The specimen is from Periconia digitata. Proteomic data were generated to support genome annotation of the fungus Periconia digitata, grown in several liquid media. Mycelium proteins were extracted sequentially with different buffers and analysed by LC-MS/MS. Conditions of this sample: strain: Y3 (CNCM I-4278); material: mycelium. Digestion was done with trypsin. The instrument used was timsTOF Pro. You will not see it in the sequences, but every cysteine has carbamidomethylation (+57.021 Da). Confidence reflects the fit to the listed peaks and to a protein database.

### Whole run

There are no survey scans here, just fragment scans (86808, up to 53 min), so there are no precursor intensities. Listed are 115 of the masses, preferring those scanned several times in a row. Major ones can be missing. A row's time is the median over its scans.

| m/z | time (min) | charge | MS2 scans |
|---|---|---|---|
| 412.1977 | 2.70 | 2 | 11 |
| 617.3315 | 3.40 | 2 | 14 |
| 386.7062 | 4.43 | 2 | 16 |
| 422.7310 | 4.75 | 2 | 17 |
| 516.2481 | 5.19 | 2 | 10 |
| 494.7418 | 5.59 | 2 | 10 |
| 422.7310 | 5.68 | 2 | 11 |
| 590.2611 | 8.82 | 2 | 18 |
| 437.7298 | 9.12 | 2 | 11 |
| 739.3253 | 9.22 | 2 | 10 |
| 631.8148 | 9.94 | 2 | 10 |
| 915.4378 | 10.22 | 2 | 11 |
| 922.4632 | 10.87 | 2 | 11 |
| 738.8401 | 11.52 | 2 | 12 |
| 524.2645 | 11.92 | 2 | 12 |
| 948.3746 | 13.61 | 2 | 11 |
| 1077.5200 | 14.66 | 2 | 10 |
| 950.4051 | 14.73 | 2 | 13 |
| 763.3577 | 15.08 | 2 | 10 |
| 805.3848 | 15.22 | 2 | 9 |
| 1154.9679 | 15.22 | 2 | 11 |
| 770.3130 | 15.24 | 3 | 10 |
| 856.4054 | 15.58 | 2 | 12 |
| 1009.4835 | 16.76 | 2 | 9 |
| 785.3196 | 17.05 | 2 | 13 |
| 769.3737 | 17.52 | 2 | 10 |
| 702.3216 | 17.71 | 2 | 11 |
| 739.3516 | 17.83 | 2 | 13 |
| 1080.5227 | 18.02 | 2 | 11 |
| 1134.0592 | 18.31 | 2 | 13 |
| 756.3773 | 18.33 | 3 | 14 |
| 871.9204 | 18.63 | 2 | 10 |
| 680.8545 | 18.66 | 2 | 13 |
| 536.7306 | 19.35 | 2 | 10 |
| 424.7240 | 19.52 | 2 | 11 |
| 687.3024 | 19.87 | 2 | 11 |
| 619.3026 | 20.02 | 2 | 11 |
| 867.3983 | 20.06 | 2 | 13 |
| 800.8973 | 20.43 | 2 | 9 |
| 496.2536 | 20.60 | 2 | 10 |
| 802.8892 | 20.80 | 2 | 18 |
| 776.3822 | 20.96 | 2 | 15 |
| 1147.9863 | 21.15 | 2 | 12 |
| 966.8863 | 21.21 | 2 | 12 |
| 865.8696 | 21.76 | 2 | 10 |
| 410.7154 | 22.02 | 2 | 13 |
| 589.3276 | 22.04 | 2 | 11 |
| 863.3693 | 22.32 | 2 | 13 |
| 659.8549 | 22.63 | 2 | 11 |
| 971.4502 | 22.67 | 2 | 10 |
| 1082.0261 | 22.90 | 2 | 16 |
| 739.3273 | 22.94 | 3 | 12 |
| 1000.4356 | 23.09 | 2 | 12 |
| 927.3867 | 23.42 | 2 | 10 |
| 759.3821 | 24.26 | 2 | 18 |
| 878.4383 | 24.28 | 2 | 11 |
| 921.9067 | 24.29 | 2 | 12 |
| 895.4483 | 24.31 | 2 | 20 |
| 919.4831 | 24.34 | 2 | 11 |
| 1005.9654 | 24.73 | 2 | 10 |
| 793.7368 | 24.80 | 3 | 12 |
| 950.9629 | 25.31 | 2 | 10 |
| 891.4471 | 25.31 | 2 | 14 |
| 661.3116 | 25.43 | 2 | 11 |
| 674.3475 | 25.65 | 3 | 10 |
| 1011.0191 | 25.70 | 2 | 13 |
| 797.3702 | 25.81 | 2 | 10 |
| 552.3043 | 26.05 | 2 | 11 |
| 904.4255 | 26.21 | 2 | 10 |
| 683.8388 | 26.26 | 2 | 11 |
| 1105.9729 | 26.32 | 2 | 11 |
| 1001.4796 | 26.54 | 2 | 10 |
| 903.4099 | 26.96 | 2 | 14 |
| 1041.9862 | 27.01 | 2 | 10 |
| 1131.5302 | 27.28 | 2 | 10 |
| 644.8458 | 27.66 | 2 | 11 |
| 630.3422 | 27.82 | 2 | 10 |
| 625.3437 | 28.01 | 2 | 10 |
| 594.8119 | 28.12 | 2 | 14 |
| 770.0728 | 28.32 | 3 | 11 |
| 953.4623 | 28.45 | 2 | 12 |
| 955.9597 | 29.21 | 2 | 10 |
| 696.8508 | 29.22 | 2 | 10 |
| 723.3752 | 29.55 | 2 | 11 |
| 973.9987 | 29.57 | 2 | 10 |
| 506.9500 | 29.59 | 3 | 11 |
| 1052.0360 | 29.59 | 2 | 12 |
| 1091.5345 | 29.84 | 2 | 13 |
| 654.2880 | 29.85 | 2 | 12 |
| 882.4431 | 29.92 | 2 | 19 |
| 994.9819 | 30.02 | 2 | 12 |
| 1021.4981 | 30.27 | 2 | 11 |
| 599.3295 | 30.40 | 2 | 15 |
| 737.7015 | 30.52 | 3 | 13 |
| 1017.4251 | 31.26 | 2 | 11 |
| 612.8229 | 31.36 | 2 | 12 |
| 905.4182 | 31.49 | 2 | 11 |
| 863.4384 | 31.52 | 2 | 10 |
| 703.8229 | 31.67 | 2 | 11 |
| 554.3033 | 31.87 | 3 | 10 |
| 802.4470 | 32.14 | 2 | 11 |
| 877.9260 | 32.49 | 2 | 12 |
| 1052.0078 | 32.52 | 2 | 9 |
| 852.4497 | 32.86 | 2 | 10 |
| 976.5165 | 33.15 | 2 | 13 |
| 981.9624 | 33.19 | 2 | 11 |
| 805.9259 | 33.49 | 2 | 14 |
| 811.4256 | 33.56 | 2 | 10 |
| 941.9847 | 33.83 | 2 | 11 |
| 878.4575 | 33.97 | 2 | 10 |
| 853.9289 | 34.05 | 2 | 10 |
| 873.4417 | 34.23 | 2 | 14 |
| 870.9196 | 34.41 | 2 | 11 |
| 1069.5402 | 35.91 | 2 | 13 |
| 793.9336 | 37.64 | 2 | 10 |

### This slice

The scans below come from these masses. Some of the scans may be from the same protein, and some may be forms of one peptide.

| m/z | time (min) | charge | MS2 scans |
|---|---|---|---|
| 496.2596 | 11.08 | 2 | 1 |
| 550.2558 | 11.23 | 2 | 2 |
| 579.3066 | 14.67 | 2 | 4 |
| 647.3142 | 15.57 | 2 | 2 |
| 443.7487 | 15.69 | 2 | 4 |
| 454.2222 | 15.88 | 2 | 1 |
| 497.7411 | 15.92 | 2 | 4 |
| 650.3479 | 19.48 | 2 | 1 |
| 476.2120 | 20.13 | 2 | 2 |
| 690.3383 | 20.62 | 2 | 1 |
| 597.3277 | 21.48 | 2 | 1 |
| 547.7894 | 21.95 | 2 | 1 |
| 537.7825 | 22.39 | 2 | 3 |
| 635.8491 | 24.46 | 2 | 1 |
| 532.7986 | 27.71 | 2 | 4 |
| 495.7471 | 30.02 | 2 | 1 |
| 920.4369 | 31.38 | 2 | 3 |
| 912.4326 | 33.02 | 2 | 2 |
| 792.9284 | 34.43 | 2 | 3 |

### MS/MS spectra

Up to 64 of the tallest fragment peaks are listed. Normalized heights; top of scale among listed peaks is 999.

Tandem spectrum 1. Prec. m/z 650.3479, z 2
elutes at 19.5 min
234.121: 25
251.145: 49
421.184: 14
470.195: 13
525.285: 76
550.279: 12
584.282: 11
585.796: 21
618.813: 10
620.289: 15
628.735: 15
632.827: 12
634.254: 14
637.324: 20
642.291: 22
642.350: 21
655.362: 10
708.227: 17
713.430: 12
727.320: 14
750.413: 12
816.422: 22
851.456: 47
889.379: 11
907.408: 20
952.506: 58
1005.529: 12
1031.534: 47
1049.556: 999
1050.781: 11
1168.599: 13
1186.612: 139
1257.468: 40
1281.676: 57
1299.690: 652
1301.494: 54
Assignments: y9 = 1049.556, prec = 1299.690, y10 = 1186.612, y9^2+ = 525.285, y8 = 952.506, b2 = 251.145, y7 = 851.456, y9-H2O = 1031.534, y5 = 637.324, y10-H2O = 1168.599, y6 = 750.413, int PTTIIE = 655.362
Possible sequences: {"IHPTTIIEGYR": "high"}
Source protein: T-complex protein 1 subunit alpha (PDIGIT_LOCUS1737, A0A9W4XKS5)

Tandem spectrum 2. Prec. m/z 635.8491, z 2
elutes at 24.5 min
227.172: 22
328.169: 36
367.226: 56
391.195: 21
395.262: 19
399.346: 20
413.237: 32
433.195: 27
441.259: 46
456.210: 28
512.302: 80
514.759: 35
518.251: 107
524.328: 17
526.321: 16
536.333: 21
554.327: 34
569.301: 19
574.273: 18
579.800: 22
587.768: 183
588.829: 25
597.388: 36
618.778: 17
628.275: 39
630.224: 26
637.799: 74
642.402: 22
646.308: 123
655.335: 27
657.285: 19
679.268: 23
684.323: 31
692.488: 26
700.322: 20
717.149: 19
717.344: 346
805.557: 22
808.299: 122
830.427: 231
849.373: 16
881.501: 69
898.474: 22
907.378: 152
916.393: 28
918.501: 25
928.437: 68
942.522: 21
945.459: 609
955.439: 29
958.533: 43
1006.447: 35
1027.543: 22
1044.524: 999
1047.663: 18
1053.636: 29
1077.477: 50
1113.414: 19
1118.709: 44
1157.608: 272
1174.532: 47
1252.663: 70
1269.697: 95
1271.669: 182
Assignments: y9 = 1044.524, y8 = 945.459, y6 = 717.344, y10 = 1157.608, y7 = 830.427, y5 = 646.308, y4 = 518.251, b8 = 881.501, y8-NH3 = 928.437, b4 = 441.259, b2 = 227.172, b5-H2O = 536.333, y6-NH3 = 700.322
Possible sequences: {"ILVDLAQQQDK": "high"}
Source protein: T-complex protein 1 subunit alpha (PDIGIT_LOCUS1737, A0A9W4XKS5)

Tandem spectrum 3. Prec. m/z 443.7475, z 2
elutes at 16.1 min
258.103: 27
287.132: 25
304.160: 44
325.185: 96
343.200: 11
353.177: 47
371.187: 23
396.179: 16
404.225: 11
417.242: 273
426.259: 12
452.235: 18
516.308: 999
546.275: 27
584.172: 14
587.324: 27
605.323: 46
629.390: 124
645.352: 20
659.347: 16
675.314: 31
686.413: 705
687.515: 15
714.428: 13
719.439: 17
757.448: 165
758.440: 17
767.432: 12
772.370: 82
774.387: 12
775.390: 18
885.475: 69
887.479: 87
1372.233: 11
Assignments: y4 = 516.308, y6 = 686.413, y3 = 417.242, y7 = 757.448, y5 = 629.390, b4-H2O = 353.177, y2 = 304.160, b3 = 258.103, y2-NH3 = 287.132, b4 = 371.187
Possible sequences: {"EAGIVIER": "high"}
Source protein: T-complex protein 1 subunit alpha (PDIGIT_LOCUS1737, A0A9W4XKS5)

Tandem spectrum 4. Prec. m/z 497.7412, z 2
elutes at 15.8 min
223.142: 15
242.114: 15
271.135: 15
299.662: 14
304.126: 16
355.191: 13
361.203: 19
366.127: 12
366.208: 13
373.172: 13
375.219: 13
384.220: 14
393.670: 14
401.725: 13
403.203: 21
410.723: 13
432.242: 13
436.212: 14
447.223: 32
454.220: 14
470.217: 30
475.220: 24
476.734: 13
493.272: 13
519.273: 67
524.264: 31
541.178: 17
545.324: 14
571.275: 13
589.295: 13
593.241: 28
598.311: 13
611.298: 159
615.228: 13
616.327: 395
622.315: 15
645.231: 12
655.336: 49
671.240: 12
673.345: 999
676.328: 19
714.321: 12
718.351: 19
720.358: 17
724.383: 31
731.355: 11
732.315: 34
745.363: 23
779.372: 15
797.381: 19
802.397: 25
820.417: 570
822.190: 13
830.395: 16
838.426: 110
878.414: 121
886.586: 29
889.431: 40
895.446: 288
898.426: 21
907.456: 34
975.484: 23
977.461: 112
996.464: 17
Assignments: y7 = 673.345, y8 = 820.417, y6 = 616.327, y5 = 519.273, y7-H2O = 655.336, y9-H2O = 889.431, y9 = 907.456, y8-H2O = 802.397, b3-H2O = 304.126, int GPS = 242.114, y6-H2O^2+ = 299.662, y9^2+ = 454.220, y6-H2O = 598.311, y4 = 432.242, int SGLD = 373.172, y3 = 375.219
Possible sequences: {"SSFGPSGLDK": "high"}
Source protein: T-complex protein 1 subunit alpha (PDIGIT_LOCUS1737, A0A9W4XKS5)

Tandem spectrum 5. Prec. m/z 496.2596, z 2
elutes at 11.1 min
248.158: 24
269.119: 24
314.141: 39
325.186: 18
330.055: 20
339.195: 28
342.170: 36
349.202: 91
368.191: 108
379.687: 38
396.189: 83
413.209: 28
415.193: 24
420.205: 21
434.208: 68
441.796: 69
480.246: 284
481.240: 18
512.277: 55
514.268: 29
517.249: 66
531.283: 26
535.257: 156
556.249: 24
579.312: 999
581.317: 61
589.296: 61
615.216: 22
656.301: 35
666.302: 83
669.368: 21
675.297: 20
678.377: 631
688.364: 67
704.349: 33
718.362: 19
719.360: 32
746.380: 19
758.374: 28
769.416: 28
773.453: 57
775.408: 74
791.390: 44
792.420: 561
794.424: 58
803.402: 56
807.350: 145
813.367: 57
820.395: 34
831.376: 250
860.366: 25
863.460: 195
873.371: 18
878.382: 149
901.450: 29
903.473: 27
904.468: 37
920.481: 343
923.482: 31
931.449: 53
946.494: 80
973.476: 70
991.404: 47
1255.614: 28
Assignments: y5 = 579.312, y6 = 678.377, y7 = 792.420, y9 = 920.481, y4 = 480.246, y8 = 863.460, y3 = 349.202, b5-NH3 = 396.189, b6 = 512.277, b4 = 314.141, b5 = 413.209, y2 = 248.158
Possible sequences: {"AGANVVMTTK": "high"}
Source protein: T-complex protein 1 subunit alpha (PDIGIT_LOCUS1737, A0A9W4XKS5)

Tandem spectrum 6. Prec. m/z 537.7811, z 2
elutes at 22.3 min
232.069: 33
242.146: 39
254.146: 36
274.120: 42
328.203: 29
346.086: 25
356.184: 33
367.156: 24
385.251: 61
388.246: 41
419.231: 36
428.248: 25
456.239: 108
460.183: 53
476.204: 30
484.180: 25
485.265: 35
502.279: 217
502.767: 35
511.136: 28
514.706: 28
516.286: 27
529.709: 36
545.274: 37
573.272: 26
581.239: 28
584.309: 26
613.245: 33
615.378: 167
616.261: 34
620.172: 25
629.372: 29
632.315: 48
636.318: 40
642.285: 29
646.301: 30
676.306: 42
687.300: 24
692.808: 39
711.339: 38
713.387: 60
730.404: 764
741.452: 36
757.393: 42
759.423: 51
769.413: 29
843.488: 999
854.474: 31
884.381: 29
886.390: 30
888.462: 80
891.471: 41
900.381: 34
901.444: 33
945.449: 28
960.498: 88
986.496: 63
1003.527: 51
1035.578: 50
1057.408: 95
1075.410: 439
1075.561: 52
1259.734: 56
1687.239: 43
Assignments: y7 = 843.488, y6 = 730.404, y5 = 615.378, int LDIN = 456.239, y8-NH3 = 986.496, b4 = 460.183, y8 = 1003.527, int CL = 274.120, int LQ = 242.146, a5 = 545.274, y4-NH3 = 485.265, b5 = 573.272
Possible sequences: {"ACLDINLQK": "high"}
Source protein: T-complex protein 1 subunit alpha (PDIGIT_LOCUS1737, A0A9W4XKS5)

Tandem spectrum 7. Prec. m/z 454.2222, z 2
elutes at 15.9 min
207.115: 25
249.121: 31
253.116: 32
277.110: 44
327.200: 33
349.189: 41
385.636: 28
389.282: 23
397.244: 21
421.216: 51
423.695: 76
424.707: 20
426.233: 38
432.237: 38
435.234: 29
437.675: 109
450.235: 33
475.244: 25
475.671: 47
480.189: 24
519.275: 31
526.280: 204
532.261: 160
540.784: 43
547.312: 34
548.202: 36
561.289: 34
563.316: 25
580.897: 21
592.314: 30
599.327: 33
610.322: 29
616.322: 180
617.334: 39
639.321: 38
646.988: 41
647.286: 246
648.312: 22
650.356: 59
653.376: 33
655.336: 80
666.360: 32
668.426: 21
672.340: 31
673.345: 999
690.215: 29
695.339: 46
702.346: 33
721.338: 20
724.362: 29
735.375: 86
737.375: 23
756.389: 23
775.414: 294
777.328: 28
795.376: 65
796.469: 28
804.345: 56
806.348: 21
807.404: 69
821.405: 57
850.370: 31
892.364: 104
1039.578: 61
Compared with scan 4, this peptide measures about 87.04 Da lighter. Shared peaks include scan 4's y4, y5, y6 and y7.
Assignments: y7 = 673.345, y6 = 616.322, y7-H2O = 655.336, y4 = 432.237, y5 = 519.275, a2 = 207.115
Possible sequences: {"SFGPSGLDK": "fairly high"}
Source protein: T-complex protein 1 subunit alpha (PDIGIT_LOCUS1737, A0A9W4XKS5)

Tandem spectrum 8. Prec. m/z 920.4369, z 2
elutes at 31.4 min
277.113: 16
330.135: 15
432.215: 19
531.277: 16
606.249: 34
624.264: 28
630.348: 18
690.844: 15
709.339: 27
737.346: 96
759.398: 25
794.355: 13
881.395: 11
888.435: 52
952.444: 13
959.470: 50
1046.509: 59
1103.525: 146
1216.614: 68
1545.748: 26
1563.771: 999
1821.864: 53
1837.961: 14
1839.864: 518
Assignments: y14 = 1563.771, prec = 1839.864, y10 = 1103.525, b6 = 737.346, y11 = 1216.614, y9 = 1046.509, y7 = 888.435, y8 = 959.470, b5-H2O = 606.249, b5 = 624.264, y14-H2O = 1545.748, y6 = 759.398, y3 = 432.215, y5 = 630.348, y4 = 531.277, b2 = 277.113, b9 = 952.444, b7 = 794.355, b8 = 881.395
Possible sequences: {"FEPSYLGSAEEVVQER": "high"}
Source protein: T-complex protein 1 subunit alpha (PDIGIT_LOCUS1737, A0A9W4XKS5)

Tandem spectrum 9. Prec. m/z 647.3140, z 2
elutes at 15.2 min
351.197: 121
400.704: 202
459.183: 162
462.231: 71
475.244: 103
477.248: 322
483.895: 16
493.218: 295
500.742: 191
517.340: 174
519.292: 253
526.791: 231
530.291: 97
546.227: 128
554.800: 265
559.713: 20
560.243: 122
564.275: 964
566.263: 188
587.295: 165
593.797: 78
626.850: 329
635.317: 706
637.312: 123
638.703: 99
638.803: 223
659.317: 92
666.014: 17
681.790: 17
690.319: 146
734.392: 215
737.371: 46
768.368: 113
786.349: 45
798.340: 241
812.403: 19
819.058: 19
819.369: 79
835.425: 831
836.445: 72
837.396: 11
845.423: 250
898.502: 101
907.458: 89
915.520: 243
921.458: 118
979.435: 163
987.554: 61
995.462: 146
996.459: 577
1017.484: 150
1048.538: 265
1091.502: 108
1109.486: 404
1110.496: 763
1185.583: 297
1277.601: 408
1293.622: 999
Assignments: prec = 1293.622, y5 = 564.275, y8 = 835.425, y6 = 635.317, y10 = 1109.486, y4 = 477.248, prec-NH3^2+ = 638.803, y7 = 734.392, y9 = 995.462, b5 = 560.243, y10-H2O = 1091.502, b6 = 659.317
Possible sequences: {"ALNCTVASQAMK": "high"}
Source protein: T-complex protein 1 subunit alpha (PDIGIT_LOCUS1737, A0A9W4XKS5)

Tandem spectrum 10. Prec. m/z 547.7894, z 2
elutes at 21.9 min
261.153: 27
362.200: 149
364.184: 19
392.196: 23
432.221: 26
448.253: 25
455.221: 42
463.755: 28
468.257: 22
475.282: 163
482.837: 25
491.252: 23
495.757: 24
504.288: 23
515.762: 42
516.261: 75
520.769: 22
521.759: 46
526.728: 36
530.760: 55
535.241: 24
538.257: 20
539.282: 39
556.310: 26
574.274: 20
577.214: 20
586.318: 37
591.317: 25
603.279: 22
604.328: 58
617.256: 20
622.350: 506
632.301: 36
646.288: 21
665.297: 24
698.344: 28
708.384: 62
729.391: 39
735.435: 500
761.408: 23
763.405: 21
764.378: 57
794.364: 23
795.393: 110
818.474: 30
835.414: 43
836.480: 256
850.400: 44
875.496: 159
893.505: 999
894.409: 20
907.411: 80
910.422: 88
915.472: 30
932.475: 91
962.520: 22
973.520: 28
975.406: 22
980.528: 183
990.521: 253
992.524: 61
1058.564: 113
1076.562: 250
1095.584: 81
Assignments: y9 = 893.505, y6 = 622.350, y7 = 735.435, y8 = 836.480, y10 = 980.528, y5 = 475.282, y9-H2O = 875.496, y4 = 362.200, b5-H2O = 455.221, prec-NH3^2+ = 539.282, y8-H2O = 818.474, b6-NH3 = 603.279, y10-H2O = 962.520
Possible sequences: {"NSGTLFLGGTK": "high"}
Source protein: T-complex protein 1 subunit alpha (PDIGIT_LOCUS1737, A0A9W4XKS5)

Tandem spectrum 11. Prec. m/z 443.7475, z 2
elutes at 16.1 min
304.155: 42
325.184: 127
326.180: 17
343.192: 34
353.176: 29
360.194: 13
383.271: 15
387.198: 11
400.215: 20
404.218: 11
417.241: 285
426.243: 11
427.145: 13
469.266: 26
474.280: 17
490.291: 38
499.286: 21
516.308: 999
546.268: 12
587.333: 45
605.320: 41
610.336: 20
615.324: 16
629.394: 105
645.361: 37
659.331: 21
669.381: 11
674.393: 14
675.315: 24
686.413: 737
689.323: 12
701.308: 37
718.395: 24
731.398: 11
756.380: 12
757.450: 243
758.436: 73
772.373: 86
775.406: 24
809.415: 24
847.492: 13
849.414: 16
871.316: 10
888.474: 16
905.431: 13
The same precursor as scan 3 and at about the same time. The peaks in common include scan 3's y2, y3, y4, y5, y6 and y7.
Assignments: y4 = 516.308, y6 = 686.413, y3 = 417.241, y7 = 757.450, y5 = 629.394, y2 = 304.155, b4-H2O = 353.176, y4-NH3 = 499.286, y3-NH3 = 400.215, y6-NH3 = 669.381
Possible sequences: {"EAGIVIER": "high"}
Source protein: T-complex protein 1 subunit alpha (PDIGIT_LOCUS1737, A0A9W4XKS5)

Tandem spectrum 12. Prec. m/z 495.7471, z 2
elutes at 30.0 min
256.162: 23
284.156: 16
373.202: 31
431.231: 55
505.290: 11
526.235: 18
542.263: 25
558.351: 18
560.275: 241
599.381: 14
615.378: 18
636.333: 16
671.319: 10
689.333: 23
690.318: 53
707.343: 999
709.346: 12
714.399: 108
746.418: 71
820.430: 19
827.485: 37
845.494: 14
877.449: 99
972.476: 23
Assignments: y5 = 707.343, b5 = 560.275, y7 = 877.449, b4 = 431.231, y5-NH3 = 690.318, b5-H2O = 542.263, y5-H2O = 689.333, a3 = 256.162, y6 = 820.430, b3 = 284.156
Possible sequences: {"(ac)-AGIFEQQR": "high"}
Source protein: T-complex protein 1 subunit alpha (PDIGIT_LOCUS1737, A0A9W4XKS5)

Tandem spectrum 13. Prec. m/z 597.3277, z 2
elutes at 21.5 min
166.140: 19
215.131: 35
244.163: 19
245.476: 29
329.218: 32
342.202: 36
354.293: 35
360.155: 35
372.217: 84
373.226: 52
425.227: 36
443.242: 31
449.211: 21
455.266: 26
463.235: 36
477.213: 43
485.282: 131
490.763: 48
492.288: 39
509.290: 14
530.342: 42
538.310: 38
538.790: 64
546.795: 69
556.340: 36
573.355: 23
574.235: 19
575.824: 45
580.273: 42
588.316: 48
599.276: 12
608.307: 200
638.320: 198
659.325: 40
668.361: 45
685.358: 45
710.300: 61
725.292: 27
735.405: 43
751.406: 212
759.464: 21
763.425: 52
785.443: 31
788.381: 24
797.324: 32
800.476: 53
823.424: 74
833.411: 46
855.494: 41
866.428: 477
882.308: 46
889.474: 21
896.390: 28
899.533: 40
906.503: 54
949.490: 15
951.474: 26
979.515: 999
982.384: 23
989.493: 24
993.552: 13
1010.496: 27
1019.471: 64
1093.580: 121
Assignments: y9 = 979.515, y8 = 866.428, y7 = 751.406, y6 = 638.320, y4 = 372.217, y10^2+ = 546.795, prec-H2O^2+ = 588.316, b6 = 685.358, b5-H2O = 538.310, int LLD = 342.202, b5 = 556.340, b4 = 443.242, y5 = 509.290
Possible sequences: {"TLLDIEHPAGK": "high"}
Source protein: T-complex protein 1 subunit alpha (PDIGIT_LOCUS1737, A0A9W4XKS5)

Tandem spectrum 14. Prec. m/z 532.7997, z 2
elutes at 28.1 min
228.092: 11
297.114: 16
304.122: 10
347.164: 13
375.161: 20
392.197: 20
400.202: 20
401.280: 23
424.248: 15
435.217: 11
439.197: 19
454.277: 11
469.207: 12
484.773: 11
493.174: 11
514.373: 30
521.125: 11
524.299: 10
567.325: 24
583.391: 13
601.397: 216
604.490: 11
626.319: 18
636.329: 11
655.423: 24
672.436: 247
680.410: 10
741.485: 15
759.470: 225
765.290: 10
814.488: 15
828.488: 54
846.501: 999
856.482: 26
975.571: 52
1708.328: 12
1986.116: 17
Assignments: y8 = 846.501, y6 = 672.436, y7 = 759.470, y5 = 601.397, y8-H2O = 828.488, y9-H2O = 975.571, y4 = 514.373, y6-NH3 = 655.423, y3 = 401.280, b4-H2O = 375.161, y5-H2O = 583.391, prec-NH3^2+ = 524.299
Possible sequences: {"AFSSASIILR": "high"}
Source protein: T-complex protein 1 subunit alpha (PDIGIT_LOCUS1737, A0A9W4XKS5)

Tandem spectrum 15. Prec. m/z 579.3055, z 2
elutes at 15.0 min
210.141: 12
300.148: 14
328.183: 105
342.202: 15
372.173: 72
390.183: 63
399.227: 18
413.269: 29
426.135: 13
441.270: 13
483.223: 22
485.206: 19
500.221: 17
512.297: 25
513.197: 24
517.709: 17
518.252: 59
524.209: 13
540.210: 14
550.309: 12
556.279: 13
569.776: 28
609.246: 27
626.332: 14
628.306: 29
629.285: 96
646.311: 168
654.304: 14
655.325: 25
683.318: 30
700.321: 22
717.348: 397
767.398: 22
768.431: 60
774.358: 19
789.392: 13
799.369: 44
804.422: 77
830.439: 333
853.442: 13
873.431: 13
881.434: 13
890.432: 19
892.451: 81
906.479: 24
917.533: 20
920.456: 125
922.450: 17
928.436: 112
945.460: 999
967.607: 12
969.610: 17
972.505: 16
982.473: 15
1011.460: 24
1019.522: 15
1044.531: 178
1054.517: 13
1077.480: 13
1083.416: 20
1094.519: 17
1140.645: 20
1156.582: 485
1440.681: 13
Relative to scan 2, this peptide measures about 113.09 Da lighter. Recurring here: that scan's y4, y5, y6, y7, y8 and y9. Shifted by that mass: scan 2's b8 to 768.431 (b7 here).
Assignments: y8 = 945.460, y6 = 717.348, y7 = 830.439, y9 = 1044.531, y5 = 646.311, y8-NH3 = 928.436, b3 = 328.183, y5-NH3 = 629.285, b7 = 768.431, y4 = 518.252, y5-H2O = 628.306, y6-NH3 = 700.321, b4 = 441.270
Possible sequences: {"LVDLAQQQDK": "high"}
Source protein: T-complex protein 1 subunit alpha (PDIGIT_LOCUS1737, A0A9W4XKS5)

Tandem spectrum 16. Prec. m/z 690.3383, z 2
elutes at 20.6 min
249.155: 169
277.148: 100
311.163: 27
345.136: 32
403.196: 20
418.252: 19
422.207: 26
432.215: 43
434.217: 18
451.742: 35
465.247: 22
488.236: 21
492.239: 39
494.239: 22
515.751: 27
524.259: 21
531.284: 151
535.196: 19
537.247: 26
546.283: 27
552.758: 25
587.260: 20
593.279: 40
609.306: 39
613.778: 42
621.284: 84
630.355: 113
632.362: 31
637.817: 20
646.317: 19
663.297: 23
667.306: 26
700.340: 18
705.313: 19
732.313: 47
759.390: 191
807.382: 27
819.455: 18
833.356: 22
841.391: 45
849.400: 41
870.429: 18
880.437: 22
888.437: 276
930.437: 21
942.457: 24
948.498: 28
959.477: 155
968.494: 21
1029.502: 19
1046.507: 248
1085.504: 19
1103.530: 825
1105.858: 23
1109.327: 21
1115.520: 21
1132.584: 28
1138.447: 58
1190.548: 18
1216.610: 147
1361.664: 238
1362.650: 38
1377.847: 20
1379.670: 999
Relative to scan 8, this peptide measures about 460.20 Da lighter. Recurring here: that scan's y4, y5, y6, y7, y8, y9, y10 and y11. Shifted by that mass: scan 8's b6 to 277.148 (b2 here), b9 to 492.239 (b5 here).
Assignments: prec = 1379.670, y10 = 1103.530, y7 = 888.437, y9 = 1046.507, y6 = 759.390, a2 = 249.155, y8 = 959.477, y4 = 531.284, y11 = 1216.610, y5 = 630.355, b2 = 277.148, b6 = 621.284, b7-H2O = 732.313, y3 = 432.215, b8 = 849.400, b5 = 492.239, int GSAE = 345.136, y8-NH3 = 942.457, b9-H2O = 930.437, b4-H2O = 403.196, y10-H2O = 1085.504, y7-H2O = 870.429
Possible sequences: {"YLGSAEEVVQER": "high"}
Source protein: T-complex protein 1 subunit alpha (PDIGIT_LOCUS1737, A0A9W4XKS5)

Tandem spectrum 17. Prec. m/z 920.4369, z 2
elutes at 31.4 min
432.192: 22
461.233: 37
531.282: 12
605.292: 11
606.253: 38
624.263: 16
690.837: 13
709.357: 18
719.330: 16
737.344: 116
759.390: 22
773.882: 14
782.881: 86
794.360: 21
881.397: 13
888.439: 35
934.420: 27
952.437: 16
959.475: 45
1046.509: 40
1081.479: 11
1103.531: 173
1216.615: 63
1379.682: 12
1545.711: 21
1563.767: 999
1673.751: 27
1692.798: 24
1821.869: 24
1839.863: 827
The same precursor as scan 8 and at about the same time. Recurring here: that scan's y4, y6, y7, y8, y9, y10, y11 and y14.
Assignments: y14 = 1563.767, prec = 1839.863, y10 = 1103.531, b6 = 737.344, y11 = 1216.615, y8 = 959.475, y9 = 1046.509, b5-H2O = 606.253, y7 = 888.439, b9-H2O = 934.420, y15 = 1692.798, y6 = 759.390, b7 = 794.360, a6 = 709.357, b6-H2O = 719.330, b5 = 624.263, b9 = 952.437, y14-NH3^2+ = 773.882, b8 = 881.397, y12 = 1379.682, y4 = 531.282, b10 = 1081.479, int PSYLGS = 605.292
Possible sequences: {"FEPSYLGSAEEVVQER": "high"}
Source protein: T-complex protein 1 subunit alpha (PDIGIT_LOCUS1737, A0A9W4XKS5)

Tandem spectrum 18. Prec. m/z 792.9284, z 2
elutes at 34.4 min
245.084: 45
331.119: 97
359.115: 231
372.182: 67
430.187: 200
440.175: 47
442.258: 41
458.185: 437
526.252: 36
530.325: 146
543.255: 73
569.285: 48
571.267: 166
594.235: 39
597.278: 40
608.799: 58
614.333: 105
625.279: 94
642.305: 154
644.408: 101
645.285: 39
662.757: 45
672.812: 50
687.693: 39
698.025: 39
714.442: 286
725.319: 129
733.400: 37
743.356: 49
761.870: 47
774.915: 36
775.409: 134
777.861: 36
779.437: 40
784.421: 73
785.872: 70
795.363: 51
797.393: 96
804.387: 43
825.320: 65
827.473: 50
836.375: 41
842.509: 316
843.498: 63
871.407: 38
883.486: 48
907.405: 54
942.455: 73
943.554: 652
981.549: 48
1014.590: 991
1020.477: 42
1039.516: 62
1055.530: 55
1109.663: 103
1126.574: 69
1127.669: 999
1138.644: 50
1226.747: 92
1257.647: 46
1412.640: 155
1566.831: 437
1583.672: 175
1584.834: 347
Assignments: y11 = 1127.669, y10 = 1014.590, y9 = 943.554, b4 = 458.185, y8 = 842.509, y7 = 714.442, b3 = 359.115, a4 = 430.187, b5 = 571.267, b6 = 642.305, y5 = 530.325, y11-H2O = 1109.663, a3 = 331.119, b6-NH3 = 625.279, y12 = 1226.747, b9 = 942.455, prec-NH3^2+ = 784.421, b11 = 1126.574, b10 = 1055.530, b7 = 743.356, b4-H2O = 440.175, y4-NH3 = 442.258, b8 = 871.407
Possible sequences: {"DENVLATQAIANVVK": "high"}
Source protein: T-complex protein 1 subunit alpha (PDIGIT_LOCUS1737, A0A9W4XKS5)

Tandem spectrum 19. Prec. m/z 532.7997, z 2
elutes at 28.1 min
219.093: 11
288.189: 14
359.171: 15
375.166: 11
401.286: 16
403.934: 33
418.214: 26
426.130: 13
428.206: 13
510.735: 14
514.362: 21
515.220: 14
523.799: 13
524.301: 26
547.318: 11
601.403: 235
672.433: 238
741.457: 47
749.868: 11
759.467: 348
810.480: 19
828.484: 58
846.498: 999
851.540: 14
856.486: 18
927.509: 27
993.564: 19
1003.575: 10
The same precursor as scan 14 and at about the same time. The peaks in common include that scan's y3, y4, y5, y6, y7 and y8.
Assignments: y8 = 846.498, y7 = 759.467, y6 = 672.433, y5 = 601.403, y8-H2O = 828.484, y7-H2O = 741.457, prec-NH3^2+ = 524.301, y4 = 514.362, y9 = 993.564, y3 = 401.286, prec-H2O^2+ = 523.799, b4-H2O = 375.166
Possible sequences: {"AFSSASIILR": "high"}
Source protein: T-complex protein 1 subunit alpha (PDIGIT_LOCUS1737, A0A9W4XKS5)

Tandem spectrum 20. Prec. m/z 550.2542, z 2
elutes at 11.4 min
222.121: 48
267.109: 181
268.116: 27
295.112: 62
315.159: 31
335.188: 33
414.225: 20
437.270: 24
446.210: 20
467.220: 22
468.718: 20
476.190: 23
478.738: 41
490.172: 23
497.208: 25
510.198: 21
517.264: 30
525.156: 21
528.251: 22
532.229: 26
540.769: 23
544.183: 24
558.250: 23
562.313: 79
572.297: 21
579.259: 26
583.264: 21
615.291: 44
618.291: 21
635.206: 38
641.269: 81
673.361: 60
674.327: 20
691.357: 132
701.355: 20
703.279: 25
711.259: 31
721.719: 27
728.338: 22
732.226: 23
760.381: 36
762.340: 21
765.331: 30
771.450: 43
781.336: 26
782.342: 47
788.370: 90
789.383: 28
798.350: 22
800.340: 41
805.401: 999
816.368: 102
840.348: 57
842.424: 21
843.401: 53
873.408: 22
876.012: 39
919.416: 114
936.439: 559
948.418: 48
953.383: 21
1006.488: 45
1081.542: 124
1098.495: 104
Assignments: y7 = 805.401, y8 = 936.439, a2 = 267.109, y6 = 691.357, y8-NH3 = 919.416, y7-NH3 = 788.370, y5 = 562.313, b2 = 295.112, y6-H2O = 673.361, b5-NH3 = 635.206, y3 = 335.188, b6 = 765.331, b8 = 953.383, y6-NH3 = 674.327, y8^2+ = 468.718
Possible sequences: {"YMNENISTK": "high"}
Source protein: T-complex protein 1 subunit alpha (PDIGIT_LOCUS1737, A0A9W4XKS5)

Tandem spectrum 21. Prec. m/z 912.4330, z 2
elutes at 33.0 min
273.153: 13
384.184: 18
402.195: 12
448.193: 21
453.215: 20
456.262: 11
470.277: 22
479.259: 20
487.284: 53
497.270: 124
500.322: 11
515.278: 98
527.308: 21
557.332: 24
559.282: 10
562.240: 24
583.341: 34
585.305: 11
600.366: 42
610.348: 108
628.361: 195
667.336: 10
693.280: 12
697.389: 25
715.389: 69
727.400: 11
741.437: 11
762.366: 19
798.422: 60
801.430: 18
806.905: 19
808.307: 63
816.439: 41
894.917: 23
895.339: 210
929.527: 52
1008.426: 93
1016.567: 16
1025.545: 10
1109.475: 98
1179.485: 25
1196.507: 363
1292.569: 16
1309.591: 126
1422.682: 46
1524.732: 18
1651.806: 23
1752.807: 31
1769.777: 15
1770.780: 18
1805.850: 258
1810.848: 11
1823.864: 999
Assignments: prec = 1823.864, y11 = 1196.507, y8 = 895.339, b7 = 628.361, y12 = 1309.591, b6-H2O = 497.270, b7-H2O = 610.348, b6 = 515.278, y10 = 1109.475, y9 = 1008.426, b8 = 715.389, y7 = 808.307, b9-H2O = 798.422, a6 = 487.284, b10 = 929.527, y13 = 1422.682, a7 = 600.366, b9 = 816.439, y17 = 1752.807, y11-NH3 = 1179.485, b8-H2O = 697.389, y5 = 562.240, y16 = 1651.806, y4 = 448.193, y14^2+ = 762.366, b5-H2O = 384.184, b11 = 1016.567, y12-NH3 = 1292.569, b5 = 402.195, y6 = 693.280
Possible sequences: {"ATGATLISTLSDMNGDEK": "high"}
Source protein: T-complex protein 1 subunit alpha (PDIGIT_LOCUS1737, A0A9W4XKS5)

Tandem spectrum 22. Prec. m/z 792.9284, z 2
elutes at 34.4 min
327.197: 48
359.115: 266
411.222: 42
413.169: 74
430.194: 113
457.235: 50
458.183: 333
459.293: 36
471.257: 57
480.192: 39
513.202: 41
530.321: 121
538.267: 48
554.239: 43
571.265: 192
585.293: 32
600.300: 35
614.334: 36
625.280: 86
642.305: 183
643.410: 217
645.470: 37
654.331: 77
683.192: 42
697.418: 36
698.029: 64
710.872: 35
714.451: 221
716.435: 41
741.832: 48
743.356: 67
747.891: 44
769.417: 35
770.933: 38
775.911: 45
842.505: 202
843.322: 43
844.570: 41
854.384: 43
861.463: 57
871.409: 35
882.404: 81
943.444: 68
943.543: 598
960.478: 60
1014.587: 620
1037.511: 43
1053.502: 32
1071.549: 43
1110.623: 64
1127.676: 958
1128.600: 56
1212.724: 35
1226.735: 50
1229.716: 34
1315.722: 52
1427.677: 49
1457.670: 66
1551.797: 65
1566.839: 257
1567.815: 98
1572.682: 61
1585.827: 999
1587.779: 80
The same precursor as scan 18 and at about the same time. Recurring here: that scan's b8, y5, y7, y8, y9, y10, y11 and y12.
Assignments: y11 = 1127.676, y10 = 1014.587, y9 = 943.543, b4 = 458.183, b3 = 359.115, y7 = 714.451, y6 = 643.410, y8 = 842.505, b5 = 571.265, b6 = 642.305, y5 = 530.321, b6-NH3 = 625.280, b7 = 743.356, y11-NH3 = 1110.623, y12 = 1226.735, b8-NH3 = 854.384, b5-NH3 = 554.239, b10-H2O = 1037.511, y4 = 459.293, y7-NH3 = 697.418, b8 = 871.409
Possible sequences: {"DENVLATQAIANVVK": "high"}
Source protein: T-complex protein 1 subunit alpha (PDIGIT_LOCUS1737, A0A9W4XKS5)

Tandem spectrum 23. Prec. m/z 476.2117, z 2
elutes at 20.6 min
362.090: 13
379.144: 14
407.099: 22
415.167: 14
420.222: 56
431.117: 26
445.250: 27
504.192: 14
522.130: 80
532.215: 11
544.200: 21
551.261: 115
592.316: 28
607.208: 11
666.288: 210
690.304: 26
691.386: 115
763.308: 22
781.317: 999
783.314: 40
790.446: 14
Assignments: y6 = 781.317, y5 = 666.288, y4 = 551.261, int DDMC = 522.130, y3 = 420.222, y6-H2O = 763.308, int DMC = 407.099
Possible sequences: {"GIDDMCLK": "high"}
Source protein: T-complex protein 1 subunit alpha (PDIGIT_LOCUS1737, A0A9W4XKS5)

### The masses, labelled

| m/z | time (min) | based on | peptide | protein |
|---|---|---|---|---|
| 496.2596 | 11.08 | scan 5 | AGANVVMTTK | T-complex protein 1 subunit alpha (A0A9W4XKS5) |
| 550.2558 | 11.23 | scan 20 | YMNENISTK | T-complex protein 1 subunit alpha (A0A9W4XKS5) |
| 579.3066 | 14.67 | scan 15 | LVDLAQQQDK | T-complex protein 1 subunit alpha (A0A9W4XKS5) |
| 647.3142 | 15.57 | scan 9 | ALNCTVASQAMK | T-complex protein 1 subunit alpha (A0A9W4XKS5) |
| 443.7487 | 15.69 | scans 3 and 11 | EAGIVIER | T-complex protein 1 subunit alpha (A0A9W4XKS5) |
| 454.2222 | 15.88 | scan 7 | SFGPSGLDK | T-complex protein 1 subunit alpha (A0A9W4XKS5) |
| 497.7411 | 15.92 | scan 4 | SSFGPSGLDK | T-complex protein 1 subunit alpha (A0A9W4XKS5) |
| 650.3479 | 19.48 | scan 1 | IHPTTIIEGYR | T-complex protein 1 subunit alpha (A0A9W4XKS5) |
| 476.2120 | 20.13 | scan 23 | GIDDMCLK | T-complex protein 1 subunit alpha (A0A9W4XKS5) |
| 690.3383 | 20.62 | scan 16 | YLGSAEEVVQER | T-complex protein 1 subunit alpha (A0A9W4XKS5) |
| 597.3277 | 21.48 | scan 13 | TLLDIEHPAGK | T-complex protein 1 subunit alpha (A0A9W4XKS5) |
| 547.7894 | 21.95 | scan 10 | NSGTLFLGGTK | T-complex protein 1 subunit alpha (A0A9W4XKS5) |
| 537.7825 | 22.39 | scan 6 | ACLDINLQK | T-complex protein 1 subunit alpha (A0A9W4XKS5) |
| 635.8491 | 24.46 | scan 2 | ILVDLAQQQDK | T-complex protein 1 subunit alpha (A0A9W4XKS5) |
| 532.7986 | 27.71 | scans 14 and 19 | AFSSASIILR | T-complex protein 1 subunit alpha (A0A9W4XKS5) |
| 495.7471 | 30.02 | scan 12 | (ac)-AGIFEQQR | T-complex protein 1 subunit alpha (A0A9W4XKS5) |
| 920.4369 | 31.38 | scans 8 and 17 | FEPSYLGSAEEVVQER | T-complex protein 1 subunit alpha (A0A9W4XKS5) |
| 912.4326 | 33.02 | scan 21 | ATGATLISTLSDMNGDEK | T-complex protein 1 subunit alpha (A0A9W4XKS5) |
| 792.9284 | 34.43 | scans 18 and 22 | DENVLATQAIANVVK | T-complex protein 1 subunit alpha (A0A9W4XKS5) |

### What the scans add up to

- Scans 1, 2, 3, 4, 5, 6, 7, 8, 9, 10, 11, 12, 13, 14, 15, 16, 17, 18, 19, 20, 21, 22 and 23: 19 peptides of T-complex protein 1 subunit alpha (PDIGIT_LOCUS1737, A0A9W4XKS5). These scans cover residues 2-20, 28-52, 72-93, 121-131, 140-148, 224-235, 244-252, 276-283, 290-307, 331-364 and 378-387 of its 569 residues.